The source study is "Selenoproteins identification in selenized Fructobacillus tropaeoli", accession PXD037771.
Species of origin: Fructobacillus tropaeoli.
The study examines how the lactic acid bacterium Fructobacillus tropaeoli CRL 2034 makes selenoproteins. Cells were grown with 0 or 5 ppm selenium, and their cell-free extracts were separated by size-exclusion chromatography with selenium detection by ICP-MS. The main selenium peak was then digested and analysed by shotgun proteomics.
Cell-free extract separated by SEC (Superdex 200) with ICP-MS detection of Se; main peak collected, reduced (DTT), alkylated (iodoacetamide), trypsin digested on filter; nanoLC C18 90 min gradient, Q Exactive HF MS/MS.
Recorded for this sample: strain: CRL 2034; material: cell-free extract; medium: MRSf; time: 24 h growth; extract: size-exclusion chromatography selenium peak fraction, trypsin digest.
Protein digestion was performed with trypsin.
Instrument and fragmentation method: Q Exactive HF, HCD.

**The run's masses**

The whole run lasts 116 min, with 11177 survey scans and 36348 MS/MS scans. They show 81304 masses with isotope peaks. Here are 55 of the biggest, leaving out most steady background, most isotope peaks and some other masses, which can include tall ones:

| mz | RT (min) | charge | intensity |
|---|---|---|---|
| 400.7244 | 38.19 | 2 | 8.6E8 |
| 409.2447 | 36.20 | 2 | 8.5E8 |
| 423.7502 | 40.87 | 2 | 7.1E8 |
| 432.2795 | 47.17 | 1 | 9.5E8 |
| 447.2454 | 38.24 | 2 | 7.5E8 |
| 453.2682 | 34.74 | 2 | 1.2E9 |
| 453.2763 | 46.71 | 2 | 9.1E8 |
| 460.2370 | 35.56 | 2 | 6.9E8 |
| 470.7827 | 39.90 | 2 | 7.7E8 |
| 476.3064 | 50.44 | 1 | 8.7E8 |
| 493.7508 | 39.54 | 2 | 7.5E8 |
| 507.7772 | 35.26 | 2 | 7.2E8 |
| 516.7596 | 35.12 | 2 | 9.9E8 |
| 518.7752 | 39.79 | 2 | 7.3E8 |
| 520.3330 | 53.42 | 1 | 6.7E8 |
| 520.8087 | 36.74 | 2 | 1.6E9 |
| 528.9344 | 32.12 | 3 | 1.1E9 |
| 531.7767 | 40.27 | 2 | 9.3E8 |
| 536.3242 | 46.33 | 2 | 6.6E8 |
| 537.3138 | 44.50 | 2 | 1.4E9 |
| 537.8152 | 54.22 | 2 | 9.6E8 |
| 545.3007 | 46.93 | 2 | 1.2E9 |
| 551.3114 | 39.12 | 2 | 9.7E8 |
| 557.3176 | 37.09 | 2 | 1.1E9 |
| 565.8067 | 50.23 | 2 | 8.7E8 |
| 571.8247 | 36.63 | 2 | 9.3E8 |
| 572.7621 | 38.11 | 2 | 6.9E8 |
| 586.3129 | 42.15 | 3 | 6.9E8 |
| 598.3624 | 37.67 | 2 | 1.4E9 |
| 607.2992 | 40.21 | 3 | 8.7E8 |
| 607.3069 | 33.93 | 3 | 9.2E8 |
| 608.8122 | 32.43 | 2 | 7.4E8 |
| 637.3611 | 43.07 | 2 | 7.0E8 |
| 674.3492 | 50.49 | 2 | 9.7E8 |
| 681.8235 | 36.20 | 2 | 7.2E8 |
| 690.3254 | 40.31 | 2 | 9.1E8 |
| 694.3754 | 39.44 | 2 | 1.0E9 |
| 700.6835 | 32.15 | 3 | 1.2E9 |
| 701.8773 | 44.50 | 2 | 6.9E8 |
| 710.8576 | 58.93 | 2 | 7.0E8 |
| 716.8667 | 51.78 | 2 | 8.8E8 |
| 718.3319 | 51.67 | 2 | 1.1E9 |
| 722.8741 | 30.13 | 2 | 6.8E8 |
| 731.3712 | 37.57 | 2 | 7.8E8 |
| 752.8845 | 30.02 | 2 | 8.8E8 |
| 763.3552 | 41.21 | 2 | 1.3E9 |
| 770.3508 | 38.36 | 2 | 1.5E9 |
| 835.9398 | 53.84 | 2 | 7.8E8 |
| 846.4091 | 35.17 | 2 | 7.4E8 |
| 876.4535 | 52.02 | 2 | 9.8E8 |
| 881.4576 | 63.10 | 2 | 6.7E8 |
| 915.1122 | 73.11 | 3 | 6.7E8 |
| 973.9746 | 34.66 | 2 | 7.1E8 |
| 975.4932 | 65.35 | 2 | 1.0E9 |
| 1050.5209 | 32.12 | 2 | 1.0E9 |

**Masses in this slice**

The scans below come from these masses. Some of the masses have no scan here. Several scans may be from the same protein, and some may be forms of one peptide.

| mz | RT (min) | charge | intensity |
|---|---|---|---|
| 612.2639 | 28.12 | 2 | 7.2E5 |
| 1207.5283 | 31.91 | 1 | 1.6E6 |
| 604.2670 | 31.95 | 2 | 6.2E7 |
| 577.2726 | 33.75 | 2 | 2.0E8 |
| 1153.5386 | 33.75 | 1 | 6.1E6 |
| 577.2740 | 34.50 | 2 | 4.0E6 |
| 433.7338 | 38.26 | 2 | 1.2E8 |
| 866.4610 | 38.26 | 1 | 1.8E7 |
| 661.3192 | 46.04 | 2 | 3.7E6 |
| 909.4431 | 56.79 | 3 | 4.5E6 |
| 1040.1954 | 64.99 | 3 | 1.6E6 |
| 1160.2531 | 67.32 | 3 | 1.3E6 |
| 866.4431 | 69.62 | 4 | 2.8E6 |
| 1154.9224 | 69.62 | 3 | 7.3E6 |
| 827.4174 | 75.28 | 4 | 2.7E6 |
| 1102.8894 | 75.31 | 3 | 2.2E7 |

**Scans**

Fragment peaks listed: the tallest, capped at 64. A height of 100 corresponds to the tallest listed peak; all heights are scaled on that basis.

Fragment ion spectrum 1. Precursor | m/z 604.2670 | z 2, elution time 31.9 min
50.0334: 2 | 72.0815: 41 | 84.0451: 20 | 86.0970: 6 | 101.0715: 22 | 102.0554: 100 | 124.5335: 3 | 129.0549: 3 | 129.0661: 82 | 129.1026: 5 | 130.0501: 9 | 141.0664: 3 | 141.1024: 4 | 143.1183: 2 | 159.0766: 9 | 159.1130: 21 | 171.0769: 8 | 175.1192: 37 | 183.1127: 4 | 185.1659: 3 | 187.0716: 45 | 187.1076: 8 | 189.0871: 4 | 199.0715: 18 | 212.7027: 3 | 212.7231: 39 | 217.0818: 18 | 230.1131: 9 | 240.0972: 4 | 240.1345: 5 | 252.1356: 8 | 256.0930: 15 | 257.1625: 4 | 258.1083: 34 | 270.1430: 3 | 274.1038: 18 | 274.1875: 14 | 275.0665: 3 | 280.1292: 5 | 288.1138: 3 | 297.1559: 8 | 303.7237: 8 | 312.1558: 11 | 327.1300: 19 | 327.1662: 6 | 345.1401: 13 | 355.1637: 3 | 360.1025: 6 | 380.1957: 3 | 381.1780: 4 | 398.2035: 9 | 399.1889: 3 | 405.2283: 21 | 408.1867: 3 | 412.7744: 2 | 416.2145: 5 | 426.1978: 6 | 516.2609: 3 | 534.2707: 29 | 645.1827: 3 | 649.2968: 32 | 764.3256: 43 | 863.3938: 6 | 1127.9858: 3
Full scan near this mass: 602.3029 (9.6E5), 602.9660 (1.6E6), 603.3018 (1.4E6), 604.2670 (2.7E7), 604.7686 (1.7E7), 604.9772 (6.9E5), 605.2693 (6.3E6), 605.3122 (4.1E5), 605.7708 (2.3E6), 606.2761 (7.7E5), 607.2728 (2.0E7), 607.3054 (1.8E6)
Rank 1: AGESVDDEMVR [99%]
Ion assignments: 72.0815 (immonium V) | 84.0451 (immonium E-H2O) | 101.0715 (a2) | 102.0554 (immonium E) | 129.0661 (b2) | 159.0766 (internal-GE-CO) | 159.1130 (internal-SV-CO) | 175.1192 (y1) | 187.0716 (internal-GE) | 187.1076 (internal-SV) | 189.0871 (internal-ES-CO) | 199.0715 (internal-ES-H2O) | 217.0818 (internal-ES) | 230.1131 (a3) | 240.0972 (b3-H2O) | 256.0930 (internal-GES-H2O) | 257.1625 (y2-NH3) | 258.1083 (b3) | 274.1038 (internal-GES) | 274.1875 (y2) | 327.1300 (b4-H2O) | 345.1401 (b4) | 360.1025 (internal-DDE) | 405.2283 (y3) | 426.1978 (b5-H2O) | 516.2609 (y4-H2O) | 534.2707 (y4) | 649.2968 (y5) | 764.3256 (y6) | 863.3938 (y7)

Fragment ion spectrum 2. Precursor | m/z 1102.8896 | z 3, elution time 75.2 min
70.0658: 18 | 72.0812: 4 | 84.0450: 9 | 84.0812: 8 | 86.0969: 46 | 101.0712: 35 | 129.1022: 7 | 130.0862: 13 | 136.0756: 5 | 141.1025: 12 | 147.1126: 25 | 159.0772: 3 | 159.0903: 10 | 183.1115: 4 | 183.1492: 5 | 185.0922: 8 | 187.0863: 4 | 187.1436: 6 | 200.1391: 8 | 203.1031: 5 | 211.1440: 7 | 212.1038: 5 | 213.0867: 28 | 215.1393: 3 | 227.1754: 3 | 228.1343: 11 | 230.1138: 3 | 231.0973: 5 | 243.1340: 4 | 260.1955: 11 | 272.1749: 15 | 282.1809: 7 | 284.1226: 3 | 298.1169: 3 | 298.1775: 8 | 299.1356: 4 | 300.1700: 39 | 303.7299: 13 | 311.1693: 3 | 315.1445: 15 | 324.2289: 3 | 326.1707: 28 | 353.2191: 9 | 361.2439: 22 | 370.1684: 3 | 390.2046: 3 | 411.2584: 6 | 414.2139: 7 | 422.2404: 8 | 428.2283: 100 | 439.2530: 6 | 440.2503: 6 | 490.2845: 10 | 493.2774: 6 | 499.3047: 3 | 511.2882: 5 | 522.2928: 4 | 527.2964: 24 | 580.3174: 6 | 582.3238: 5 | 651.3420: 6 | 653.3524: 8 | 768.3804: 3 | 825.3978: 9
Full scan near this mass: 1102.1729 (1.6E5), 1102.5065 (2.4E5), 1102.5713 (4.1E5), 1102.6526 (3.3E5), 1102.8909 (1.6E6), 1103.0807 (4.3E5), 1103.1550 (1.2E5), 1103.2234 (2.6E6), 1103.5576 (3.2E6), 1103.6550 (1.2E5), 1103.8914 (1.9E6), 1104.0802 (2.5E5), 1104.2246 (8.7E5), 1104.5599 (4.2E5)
Rank 1: IWQVPLAASAASAPDLLTTESMDLGDYETLK [90%]
Ion assignments: 70.0658 (immonium P) | 72.0812 (immonium V) | 84.0450 (immonium E-H2O) | 84.0812 (immonium K-NH3) | 86.0969 (immonium L/I) | 101.0712 (immonium Q) | 129.1022 (y1-H2O) | 130.0862 (y1-NH3) | 136.0756 (immonium Y) | 147.1126 (y1) | 159.0772 (internal-AS) | 159.0903 (immonium W) | 183.1492 (internal-PL-CO) | 185.0922 (internal-PD-CO) | 187.1436 (internal-LT-CO) | 200.1391 (internal-QV-CO) | 203.1031 (internal-TT) | 211.1440 (internal-PL) | 212.1038 (internal-AAS-H2O) | 213.0867 (internal-PD) | 215.1393 (internal-LT) | 227.1754 (internal-LL) | 228.1343 (internal-QV) | 230.1138 (internal-AAS) | 231.0973 (internal-TE) | 260.1955 (y2) | 272.1749 (a2) | 282.1809 (internal-PLA) | 284.1226 (internal-APD) | 300.1700 (b2) | 315.1445 (internal-WQ) | 326.1707 (internal-PDL) | 353.2191 (internal-PLAA) | 361.2439 (y3) | 414.2139 (internal-WQV) | 428.2283 (b3) | 439.2530 (internal-PDLL) | 440.2503 (internal-PLAAS) | 490.2845 (y4) | 499.3047 (a4) | 511.2882 (internal-PLAASA) | 527.2964 (b4) | 653.3524 (y5) | 768.3804 (y6) | 825.3978 (y7)

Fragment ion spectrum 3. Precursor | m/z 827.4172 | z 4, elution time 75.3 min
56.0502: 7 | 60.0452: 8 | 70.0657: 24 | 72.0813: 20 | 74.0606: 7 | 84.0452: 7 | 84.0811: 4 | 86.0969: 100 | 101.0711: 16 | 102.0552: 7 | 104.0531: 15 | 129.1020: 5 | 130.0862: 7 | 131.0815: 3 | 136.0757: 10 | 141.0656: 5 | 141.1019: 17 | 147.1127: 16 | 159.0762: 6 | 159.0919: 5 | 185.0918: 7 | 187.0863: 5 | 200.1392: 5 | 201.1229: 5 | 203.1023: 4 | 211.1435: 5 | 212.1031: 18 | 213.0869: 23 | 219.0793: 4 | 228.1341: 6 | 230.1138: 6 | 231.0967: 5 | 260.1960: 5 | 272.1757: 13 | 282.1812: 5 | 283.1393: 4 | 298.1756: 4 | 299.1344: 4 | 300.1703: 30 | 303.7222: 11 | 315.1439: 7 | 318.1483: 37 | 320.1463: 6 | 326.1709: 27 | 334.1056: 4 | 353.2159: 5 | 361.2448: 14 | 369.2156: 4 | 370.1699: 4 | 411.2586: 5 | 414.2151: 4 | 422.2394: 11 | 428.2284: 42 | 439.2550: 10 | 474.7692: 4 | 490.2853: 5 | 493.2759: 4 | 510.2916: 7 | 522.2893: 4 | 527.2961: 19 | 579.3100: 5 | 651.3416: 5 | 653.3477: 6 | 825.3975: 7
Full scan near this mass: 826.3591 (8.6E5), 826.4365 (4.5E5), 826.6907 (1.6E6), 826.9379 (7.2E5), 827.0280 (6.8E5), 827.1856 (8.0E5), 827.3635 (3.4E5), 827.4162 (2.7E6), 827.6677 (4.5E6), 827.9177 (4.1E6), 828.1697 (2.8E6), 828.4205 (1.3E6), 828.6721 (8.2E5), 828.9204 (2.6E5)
Same neutral mass as scan 2, in a different charge state and at about the same time. Recurring here: that scan's b3, b4, y1, y2, y3, y4, y5 and y7.
Rank 1: IWQVPLAASAASAPDLLTTESMDLGDYETLK [90%]
Ion assignments: 60.0452 (immonium S) | 70.0657 (immonium P) | 72.0813 (immonium V) | 74.0606 (y1^2+) | 84.0452 (immonium E-H2O) | 84.0811 (immonium K-NH3) | 86.0969 (immonium L/I) | 101.0711 (immonium Q) | 102.0552 (immonium E) | 104.0531 (immonium M) | 129.1020 (y1-H2O) | 130.0862 (y1-NH3) | 131.0815 (internal-AS-CO) | 136.0757 (immonium Y) | 141.0656 (internal-AS-H2O) | 147.1127 (y1) | 159.0762 (internal-AS) | 159.0919 (immonium W) | 185.0918 (internal-PD-CO) | 200.1392 (internal-QV-CO) | 203.1023 (internal-TT) | 211.1435 (internal-PL) | 212.1031 (internal-AAS-H2O) | 213.0869 (internal-PD) | 219.0793 (internal-SM) | 228.1341 (internal-QV) | 230.1138 (internal-AAS) | 231.0967 (internal-TE) | 260.1960 (y2) | 272.1757 (a2) | 282.1812 (internal-PLA) | 300.1703 (b2) | 315.1439 (internal-WQ) | 326.1709 (internal-PDL) | 334.1056 (internal-SMD) | 353.2159 (internal-PLAA) | 361.2448 (y3) | 414.2151 (internal-WQV) | 428.2284 (b3) | 439.2550 (internal-PDLL) | 490.2853 (y4) | 527.2961 (b4) | 653.3477 (y5) | 825.3975 (y7)

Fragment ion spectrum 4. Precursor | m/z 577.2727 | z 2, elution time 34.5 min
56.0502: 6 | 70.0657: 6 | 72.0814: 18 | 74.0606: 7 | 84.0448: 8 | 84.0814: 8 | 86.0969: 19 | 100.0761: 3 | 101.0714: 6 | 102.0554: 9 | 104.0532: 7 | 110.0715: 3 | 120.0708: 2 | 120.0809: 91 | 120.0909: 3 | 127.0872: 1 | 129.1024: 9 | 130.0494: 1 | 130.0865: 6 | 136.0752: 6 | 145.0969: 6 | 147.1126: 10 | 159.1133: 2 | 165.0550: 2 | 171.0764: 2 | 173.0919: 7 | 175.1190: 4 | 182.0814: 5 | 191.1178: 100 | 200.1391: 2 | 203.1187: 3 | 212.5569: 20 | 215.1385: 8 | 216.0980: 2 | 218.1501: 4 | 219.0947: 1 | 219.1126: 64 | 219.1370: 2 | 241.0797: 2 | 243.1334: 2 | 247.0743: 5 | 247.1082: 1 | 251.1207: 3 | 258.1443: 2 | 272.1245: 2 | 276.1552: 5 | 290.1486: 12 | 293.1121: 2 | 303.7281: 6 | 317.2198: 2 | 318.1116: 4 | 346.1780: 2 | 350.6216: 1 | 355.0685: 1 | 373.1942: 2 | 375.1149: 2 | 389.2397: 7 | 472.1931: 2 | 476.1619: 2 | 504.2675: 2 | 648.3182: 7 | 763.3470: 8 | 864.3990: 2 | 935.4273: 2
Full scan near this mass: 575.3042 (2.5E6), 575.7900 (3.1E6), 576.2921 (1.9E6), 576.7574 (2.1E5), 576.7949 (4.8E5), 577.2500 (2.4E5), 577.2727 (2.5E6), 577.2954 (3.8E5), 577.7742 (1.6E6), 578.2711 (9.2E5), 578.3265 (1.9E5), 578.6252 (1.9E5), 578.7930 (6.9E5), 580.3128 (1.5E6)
Rank 1: AFATDGSDLEK [99%]
Ion assignments: 74.0606 (immonium T) | 84.0448 (immonium E-H2O) | 84.0814 (immonium K-NH3) | 86.0969 (immonium L/I) | 102.0554 (immonium E) | 120.0809 (immonium F) | 129.1024 (y1-H2O) | 130.0865 (y1-NH3) | 145.0969 (internal-AT-CO) | 147.1126 (y1) | 173.0919 (internal-AT) | 191.1178 (a2) | 215.1385 (internal-LE-CO) | 219.1126 (b2) | 243.1334 (internal-LE) | 258.1443 (y2-H2O) | 276.1552 (y2) | 290.1486 (b3) | 375.1149 (internal-DGSD) | 389.2397 (y3) | 504.2675 (y4) | 648.3182 (y6) | 763.3470 (y7) | 864.3990 (y8) | 935.4273 (y9)

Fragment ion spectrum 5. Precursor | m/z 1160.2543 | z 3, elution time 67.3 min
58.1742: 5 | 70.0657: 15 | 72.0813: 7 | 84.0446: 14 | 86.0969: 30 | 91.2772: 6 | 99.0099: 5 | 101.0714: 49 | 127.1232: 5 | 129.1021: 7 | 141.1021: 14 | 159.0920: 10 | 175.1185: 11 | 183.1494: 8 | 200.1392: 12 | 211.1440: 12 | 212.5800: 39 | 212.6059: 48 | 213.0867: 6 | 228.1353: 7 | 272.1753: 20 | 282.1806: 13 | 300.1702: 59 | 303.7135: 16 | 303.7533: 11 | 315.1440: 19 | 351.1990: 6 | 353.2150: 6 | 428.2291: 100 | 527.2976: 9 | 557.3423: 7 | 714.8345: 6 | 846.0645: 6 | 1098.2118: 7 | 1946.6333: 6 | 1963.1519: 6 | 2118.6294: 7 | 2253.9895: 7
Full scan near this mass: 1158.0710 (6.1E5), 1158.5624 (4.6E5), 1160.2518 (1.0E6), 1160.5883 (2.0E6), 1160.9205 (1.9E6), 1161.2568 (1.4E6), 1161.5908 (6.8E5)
Compared with scan 2, this peptide measures about 172.09 Da heavier. The peaks in common include scan 2's b2, b3 and b4.
Rank 1: IWQVPLAASAASAPDLLTTESM(+15.99)DLGDYETLKR [60%]; something else [40%]
Ion assignments: 70.0657 (immonium P) | 72.0813 (immonium V) | 84.0446 (immonium E-H2O) | 86.0969 (immonium L/I) | 101.0714 (immonium Q) | 159.0920 (immonium W) | 175.1185 (y1) | 183.1494 (internal-PL-CO) | 200.1392 (y3-NH3^2+) | 211.1440 (internal-PL) | 213.0867 (internal-PD) | 228.1353 (internal-QV) | 272.1753 (a2) | 282.1806 (internal-PLA) | 300.1702 (b2) | 315.1440 (internal-WQ) | 428.2291 (b3) | 527.2976 (b4)

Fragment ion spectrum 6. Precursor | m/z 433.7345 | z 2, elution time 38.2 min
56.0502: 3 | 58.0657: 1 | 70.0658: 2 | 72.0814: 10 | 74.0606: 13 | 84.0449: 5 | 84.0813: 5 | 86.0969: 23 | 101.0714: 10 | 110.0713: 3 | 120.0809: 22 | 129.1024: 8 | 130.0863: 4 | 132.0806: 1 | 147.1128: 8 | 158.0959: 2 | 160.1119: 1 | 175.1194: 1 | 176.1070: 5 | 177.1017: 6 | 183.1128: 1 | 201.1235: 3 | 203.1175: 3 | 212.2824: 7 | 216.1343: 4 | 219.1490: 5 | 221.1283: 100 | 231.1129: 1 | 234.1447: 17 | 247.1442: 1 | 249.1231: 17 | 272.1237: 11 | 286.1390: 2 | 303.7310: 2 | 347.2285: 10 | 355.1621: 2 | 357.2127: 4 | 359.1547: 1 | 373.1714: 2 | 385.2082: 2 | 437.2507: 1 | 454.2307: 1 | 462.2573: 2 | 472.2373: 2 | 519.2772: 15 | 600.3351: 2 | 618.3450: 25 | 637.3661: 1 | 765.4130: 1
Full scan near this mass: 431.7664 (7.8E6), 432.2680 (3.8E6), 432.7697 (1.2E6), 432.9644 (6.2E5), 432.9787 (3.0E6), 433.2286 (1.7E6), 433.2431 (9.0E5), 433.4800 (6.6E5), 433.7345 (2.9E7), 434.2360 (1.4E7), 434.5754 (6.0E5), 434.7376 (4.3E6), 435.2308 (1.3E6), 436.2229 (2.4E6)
Rank 1: TFVGDLSK [99%]
Ion assignments: 72.0814 (immonium V) | 74.0606 (a1) | 84.0813 (immonium K-NH3) | 86.0969 (immonium L/I) | 120.0809 (immonium F) | 129.1024 (y1-H2O) | 130.0863 (y1-NH3) | 147.1128 (y1) | 183.1128 (internal-LS-H2O) | 201.1235 (internal-LS) | 216.1343 (y2-H2O) | 219.1490 (internal-FV-CO) | 221.1283 (a2) | 231.1129 (b2-H2O) | 234.1447 (y2) | 247.1442 (internal-FV) | 249.1231 (b2) | 272.1237 (internal-VGD) | 286.1390 (internal-GDL) | 347.2285 (y3) | 373.1714 (internal-GDLS) | 385.2082 (internal-VGDL) | 462.2573 (y4) | 519.2772 (y5) | 600.3351 (y6-H2O) | 618.3450 (y6) | 765.4130 (y7)

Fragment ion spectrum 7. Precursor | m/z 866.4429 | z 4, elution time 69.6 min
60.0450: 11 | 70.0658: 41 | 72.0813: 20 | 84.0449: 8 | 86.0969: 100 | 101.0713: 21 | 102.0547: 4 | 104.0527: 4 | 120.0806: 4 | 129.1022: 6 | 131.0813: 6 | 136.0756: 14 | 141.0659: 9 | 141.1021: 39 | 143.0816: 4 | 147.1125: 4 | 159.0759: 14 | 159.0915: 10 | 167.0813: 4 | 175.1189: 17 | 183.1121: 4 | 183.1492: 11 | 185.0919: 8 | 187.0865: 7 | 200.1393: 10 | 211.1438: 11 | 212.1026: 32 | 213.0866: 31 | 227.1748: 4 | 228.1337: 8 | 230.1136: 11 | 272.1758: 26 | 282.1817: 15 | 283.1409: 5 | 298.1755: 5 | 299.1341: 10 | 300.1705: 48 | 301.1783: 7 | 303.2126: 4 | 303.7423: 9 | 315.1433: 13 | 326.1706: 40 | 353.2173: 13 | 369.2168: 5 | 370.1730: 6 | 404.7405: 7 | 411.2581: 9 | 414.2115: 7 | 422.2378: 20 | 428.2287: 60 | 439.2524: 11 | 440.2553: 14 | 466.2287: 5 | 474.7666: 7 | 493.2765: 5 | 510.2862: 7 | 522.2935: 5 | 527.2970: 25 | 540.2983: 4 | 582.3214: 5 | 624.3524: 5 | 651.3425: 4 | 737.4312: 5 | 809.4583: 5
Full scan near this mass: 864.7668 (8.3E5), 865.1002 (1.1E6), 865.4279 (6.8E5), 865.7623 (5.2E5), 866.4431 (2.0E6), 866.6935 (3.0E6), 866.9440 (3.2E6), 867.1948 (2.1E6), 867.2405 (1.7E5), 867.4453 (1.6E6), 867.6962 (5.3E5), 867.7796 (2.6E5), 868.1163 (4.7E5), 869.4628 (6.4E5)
Against scan 2, the neutral mass is about 156.10 Da heavier. Recurring here: scan 2's b2, b3 and b4. Shifted by that mass: scan 2's y1 to 303.2126 (y2 here), y5 to 809.4583 (y6 here).
Rank 1: IWQVPLAASAASAPDLLTTESMDLGDYETLKR [90%]
Ion assignments: 60.0450 (immonium S) | 70.0658 (immonium P) | 72.0813 (immonium V) | 84.0449 (immonium E-H2O) | 86.0969 (immonium L/I) | 101.0713 (immonium Q) | 102.0547 (immonium E) | 104.0527 (immonium M) | 131.0813 (internal-AS-CO) | 136.0756 (immonium Y) | 141.0659 (internal-AS-H2O) | 143.0816 (internal-AA) | 159.0759 (internal-AS) | 159.0915 (immonium W) | 175.1189 (y1) | 183.1492 (internal-PL-CO) | 185.0919 (internal-PD-CO) | 200.1393 (y3-NH3^2+) | 211.1438 (internal-PL) | 212.1026 (internal-AAS-H2O) | 213.0866 (internal-PD) | 227.1748 (internal-LL) | 228.1337 (internal-QV) | 230.1136 (internal-AAS) | 272.1758 (a2) | 282.1817 (internal-PLA) | 300.1705 (b2) | 303.2126 (y2) | 315.1433 (internal-WQ) | 326.1706 (internal-PDL) | 353.2173 (internal-PLAA) | 414.2115 (internal-WQV) | 428.2287 (b3) | 439.2524 (internal-PDLL) | 527.2970 (b4) | 540.2983 (internal-PDLLT) | 624.3524 (b5) | 737.4312 (b6) | 809.4583 (y6)

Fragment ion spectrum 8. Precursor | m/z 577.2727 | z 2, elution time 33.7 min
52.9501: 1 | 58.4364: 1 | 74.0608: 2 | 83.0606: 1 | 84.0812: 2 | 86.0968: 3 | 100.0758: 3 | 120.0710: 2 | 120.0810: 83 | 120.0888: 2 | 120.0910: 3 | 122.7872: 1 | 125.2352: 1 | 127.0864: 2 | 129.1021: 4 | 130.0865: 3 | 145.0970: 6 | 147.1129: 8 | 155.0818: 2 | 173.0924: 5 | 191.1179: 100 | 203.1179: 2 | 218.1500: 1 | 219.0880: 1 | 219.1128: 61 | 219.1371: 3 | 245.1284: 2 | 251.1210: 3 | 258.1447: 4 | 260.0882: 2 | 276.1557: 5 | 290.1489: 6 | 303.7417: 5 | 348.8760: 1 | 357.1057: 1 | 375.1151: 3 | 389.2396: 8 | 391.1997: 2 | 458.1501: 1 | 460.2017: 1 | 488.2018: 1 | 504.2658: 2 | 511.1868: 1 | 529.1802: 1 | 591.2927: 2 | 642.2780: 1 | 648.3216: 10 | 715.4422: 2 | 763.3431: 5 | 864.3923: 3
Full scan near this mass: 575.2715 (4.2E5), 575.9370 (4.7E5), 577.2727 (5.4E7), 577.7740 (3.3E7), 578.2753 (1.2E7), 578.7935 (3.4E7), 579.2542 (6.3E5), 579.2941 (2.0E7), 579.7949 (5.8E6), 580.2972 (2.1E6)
Same precursor as scan 4. Shared peaks include that scan's b3, y1, y2, y3, y4, y6, y7 and y8.
Rank 1: AFATDGSDLEK [99%]
Ion assignments: 74.0608 (immonium T) | 84.0812 (immonium K-NH3) | 86.0968 (immonium L/I) | 120.0810 (immonium F) | 129.1021 (y1-H2O) | 130.0865 (y1-NH3) | 145.0970 (internal-AT-CO) | 147.1129 (y1) | 155.0818 (internal-AT-H2O) | 173.0924 (internal-AT) | 191.1179 (a2) | 219.1128 (b2) | 258.1447 (y2-H2O) | 260.0882 (internal-DGS) | 276.1557 (y2) | 290.1489 (b3) | 375.1151 (internal-DGSD) | 389.2396 (y3) | 391.1997 (b4) | 504.2658 (y4) | 591.2927 (y5) | 648.3216 (y6) | 763.3431 (y7) | 864.3923 (y8)

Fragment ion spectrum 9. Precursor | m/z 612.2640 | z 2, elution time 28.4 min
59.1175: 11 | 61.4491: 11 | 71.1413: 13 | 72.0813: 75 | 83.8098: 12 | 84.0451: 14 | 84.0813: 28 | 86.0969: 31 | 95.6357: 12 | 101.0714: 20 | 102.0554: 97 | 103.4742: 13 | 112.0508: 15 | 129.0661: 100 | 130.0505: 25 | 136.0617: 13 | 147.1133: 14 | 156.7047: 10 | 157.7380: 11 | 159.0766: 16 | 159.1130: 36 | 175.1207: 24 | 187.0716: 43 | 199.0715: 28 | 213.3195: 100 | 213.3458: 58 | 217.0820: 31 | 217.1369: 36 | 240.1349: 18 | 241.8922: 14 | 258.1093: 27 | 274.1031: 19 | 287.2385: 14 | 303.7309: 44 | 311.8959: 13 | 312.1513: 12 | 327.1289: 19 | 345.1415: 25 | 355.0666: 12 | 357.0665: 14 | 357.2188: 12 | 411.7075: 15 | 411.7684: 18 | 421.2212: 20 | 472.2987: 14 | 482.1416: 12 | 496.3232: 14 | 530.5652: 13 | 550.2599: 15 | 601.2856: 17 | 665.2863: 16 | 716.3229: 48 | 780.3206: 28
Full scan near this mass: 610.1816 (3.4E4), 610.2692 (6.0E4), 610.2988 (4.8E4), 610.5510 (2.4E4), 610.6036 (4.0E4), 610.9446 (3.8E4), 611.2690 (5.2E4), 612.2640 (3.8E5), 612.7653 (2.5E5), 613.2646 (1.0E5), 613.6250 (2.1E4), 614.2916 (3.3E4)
Compared with scan 1, the neutral mass is about 15.99 Da heavier. Recurring here: scan 1's b2, b3, b4 and y1. Shifted by that mass: scan 1's y3 to 421.2212, y4 to 550.2599, y5 to 665.2863, y6 to 780.3206.
Rank 1: AGESVDDEM(+15.99)VR [99%]
Ion assignments: 72.0813 (immonium V) | 84.0451 (immonium E-H2O) | 101.0714 (a2) | 102.0554 (immonium E) | 129.0661 (b2) | 175.1207 (y1) | 258.1093 (b3) | 274.1031 (internal-GES) | 327.1289 (b4-H2O) | 345.1415 (b4) | 421.2212 (y3) | 550.2599 (y4) | 665.2863 (y5) | 716.3229 (y6-CH4SO) | 780.3206 (y6)

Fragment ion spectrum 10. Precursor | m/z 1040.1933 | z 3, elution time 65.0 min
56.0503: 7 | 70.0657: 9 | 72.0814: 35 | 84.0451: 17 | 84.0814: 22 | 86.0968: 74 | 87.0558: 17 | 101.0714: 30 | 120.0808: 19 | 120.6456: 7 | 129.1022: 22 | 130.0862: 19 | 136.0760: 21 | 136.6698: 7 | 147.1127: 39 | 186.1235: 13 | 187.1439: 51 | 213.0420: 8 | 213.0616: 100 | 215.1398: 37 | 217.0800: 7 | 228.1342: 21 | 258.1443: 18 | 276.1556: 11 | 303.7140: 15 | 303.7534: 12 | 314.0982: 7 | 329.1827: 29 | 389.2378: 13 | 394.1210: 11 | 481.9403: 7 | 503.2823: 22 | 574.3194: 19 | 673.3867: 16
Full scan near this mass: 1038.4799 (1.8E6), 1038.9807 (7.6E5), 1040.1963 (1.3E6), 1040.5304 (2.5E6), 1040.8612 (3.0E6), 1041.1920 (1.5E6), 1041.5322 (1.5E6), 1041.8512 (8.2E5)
Rank 1: TLNVGNTGHYIVQYDDTLLAEQVANLEK [90%]
Ion assignments: 72.0814 (immonium V) | 84.0451 (immonium E-H2O) | 84.0814 (immonium K-NH3) | 86.0968 (immonium L/I) | 87.0558 (immonium N) | 101.0714 (immonium Q) | 129.1022 (y1-H2O) | 130.0862 (y1-NH3) | 136.0760 (immonium Y) | 147.1127 (y1) | 187.1439 (a2) | 215.1398 (b2) | 217.0800 (internal-DT) | 228.1342 (internal-LN) | 258.1443 (y2-H2O) | 276.1556 (y2) | 329.1827 (b3) | 389.2378 (y3) | 503.2823 (y4) | 574.3194 (y5) | 673.3867 (y6)

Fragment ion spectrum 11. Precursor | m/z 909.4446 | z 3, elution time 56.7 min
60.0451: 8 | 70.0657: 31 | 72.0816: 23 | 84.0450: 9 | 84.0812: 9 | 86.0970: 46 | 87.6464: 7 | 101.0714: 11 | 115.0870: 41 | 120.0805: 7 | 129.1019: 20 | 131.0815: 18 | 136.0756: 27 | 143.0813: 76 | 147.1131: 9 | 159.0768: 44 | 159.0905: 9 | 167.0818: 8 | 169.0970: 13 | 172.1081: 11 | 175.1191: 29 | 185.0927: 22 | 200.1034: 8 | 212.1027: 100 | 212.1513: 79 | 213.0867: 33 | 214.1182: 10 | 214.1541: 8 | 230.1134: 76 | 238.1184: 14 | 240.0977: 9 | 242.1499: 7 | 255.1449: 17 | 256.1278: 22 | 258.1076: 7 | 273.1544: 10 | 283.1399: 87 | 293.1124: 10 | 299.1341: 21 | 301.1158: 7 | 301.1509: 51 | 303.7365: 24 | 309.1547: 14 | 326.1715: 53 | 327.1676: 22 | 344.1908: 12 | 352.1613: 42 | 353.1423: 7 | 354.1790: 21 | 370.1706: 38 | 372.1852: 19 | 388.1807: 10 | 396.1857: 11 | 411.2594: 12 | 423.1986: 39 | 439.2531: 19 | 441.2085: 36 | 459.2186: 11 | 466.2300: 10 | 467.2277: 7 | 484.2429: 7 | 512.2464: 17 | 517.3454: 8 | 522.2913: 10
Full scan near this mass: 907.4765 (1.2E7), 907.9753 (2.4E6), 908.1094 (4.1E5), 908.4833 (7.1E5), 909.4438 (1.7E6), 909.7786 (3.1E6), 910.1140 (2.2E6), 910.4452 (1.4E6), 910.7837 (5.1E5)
Rank 1: AASAASAPDLLTTESMDLGDYETLKR [90%]
Ion assignments: 60.0451 (immonium S) | 70.0657 (immonium P) | 84.0450 (immonium E-H2O) | 84.0812 (immonium K-NH3) | 86.0970 (immonium L/I) | 115.0870 (a2) | 131.0815 (internal-AS-CO) | 136.0756 (immonium Y) | 143.0813 (b2) | 159.0768 (internal-AS) | 169.0970 (internal-AP) | 175.1191 (y1) | 185.0927 (internal-PD-CO) | 212.1027 (b3-H2O) | 213.0867 (internal-PD) | 230.1134 (b3) | 238.1184 (internal-SAP-H2O) | 256.1278 (internal-SAP) | 273.1544 (a4) | 283.1399 (b4-H2O) | 293.1124 (internal-YE) | 301.1509 (b4) | 326.1715 (internal-PDL) | 327.1676 (internal-ASAP) | 344.1908 (a5) | 354.1790 (b5-H2O) | 372.1852 (b5) | 439.2531 (internal-PDLL) | 441.2085 (b6-H2O) | 459.2186 (b6) | 512.2464 (b7-H2O) | 517.3454 (y4)

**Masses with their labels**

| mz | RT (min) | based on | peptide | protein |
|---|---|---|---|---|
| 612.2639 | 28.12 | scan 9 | AGESVDDEM(+15.99)VR | pepN |
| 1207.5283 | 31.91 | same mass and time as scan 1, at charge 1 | AGESVDDEMVR | pepN |
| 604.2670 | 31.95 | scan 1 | AGESVDDEMVR | pepN |
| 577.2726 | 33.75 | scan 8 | AFATDGSDLEK | pepN |
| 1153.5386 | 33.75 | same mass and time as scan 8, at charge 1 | AFATDGSDLEK | pepN |
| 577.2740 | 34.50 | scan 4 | AFATDGSDLEK | pepN |
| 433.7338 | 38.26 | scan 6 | TFVGDLSK | pepN |
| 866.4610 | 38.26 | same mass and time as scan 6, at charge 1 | TFVGDLSK | pepN |
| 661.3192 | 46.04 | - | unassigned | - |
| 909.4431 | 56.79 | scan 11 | AASAASAPDLLTTESMDLGDYETLKR | pepN |
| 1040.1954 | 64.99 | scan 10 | TLNVGNTGHYIVQYDDTLLAEQVANLEK | pepN |
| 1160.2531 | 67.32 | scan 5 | IWQVPLAASAASAPDLLTTESM(+15.99)DLGDYETLKR (uncertain) | pepN, if the peptide is right |
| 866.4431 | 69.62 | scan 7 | IWQVPLAASAASAPDLLTTESMDLGDYETLKR | pepN |
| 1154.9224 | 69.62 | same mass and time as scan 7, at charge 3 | IWQVPLAASAASAPDLLTTESMDLGDYETLKR | pepN |
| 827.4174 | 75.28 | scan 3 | IWQVPLAASAASAPDLLTTESMDLGDYETLK | pepN |
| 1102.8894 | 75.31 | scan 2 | IWQVPLAASAASAPDLLTTESMDLGDYETLK | pepN |

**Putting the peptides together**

- Scans 1, 2, 3, 4, 6, 7, 8, 9, 10 and 11: 7 peptides of Aminopeptidase (pepN, A0A3F3H8L1). These scans cover residues 476-507, 514-541, 596-606, 610-617 and 629-639 of its 850 residues. Scan 5 may belong here too.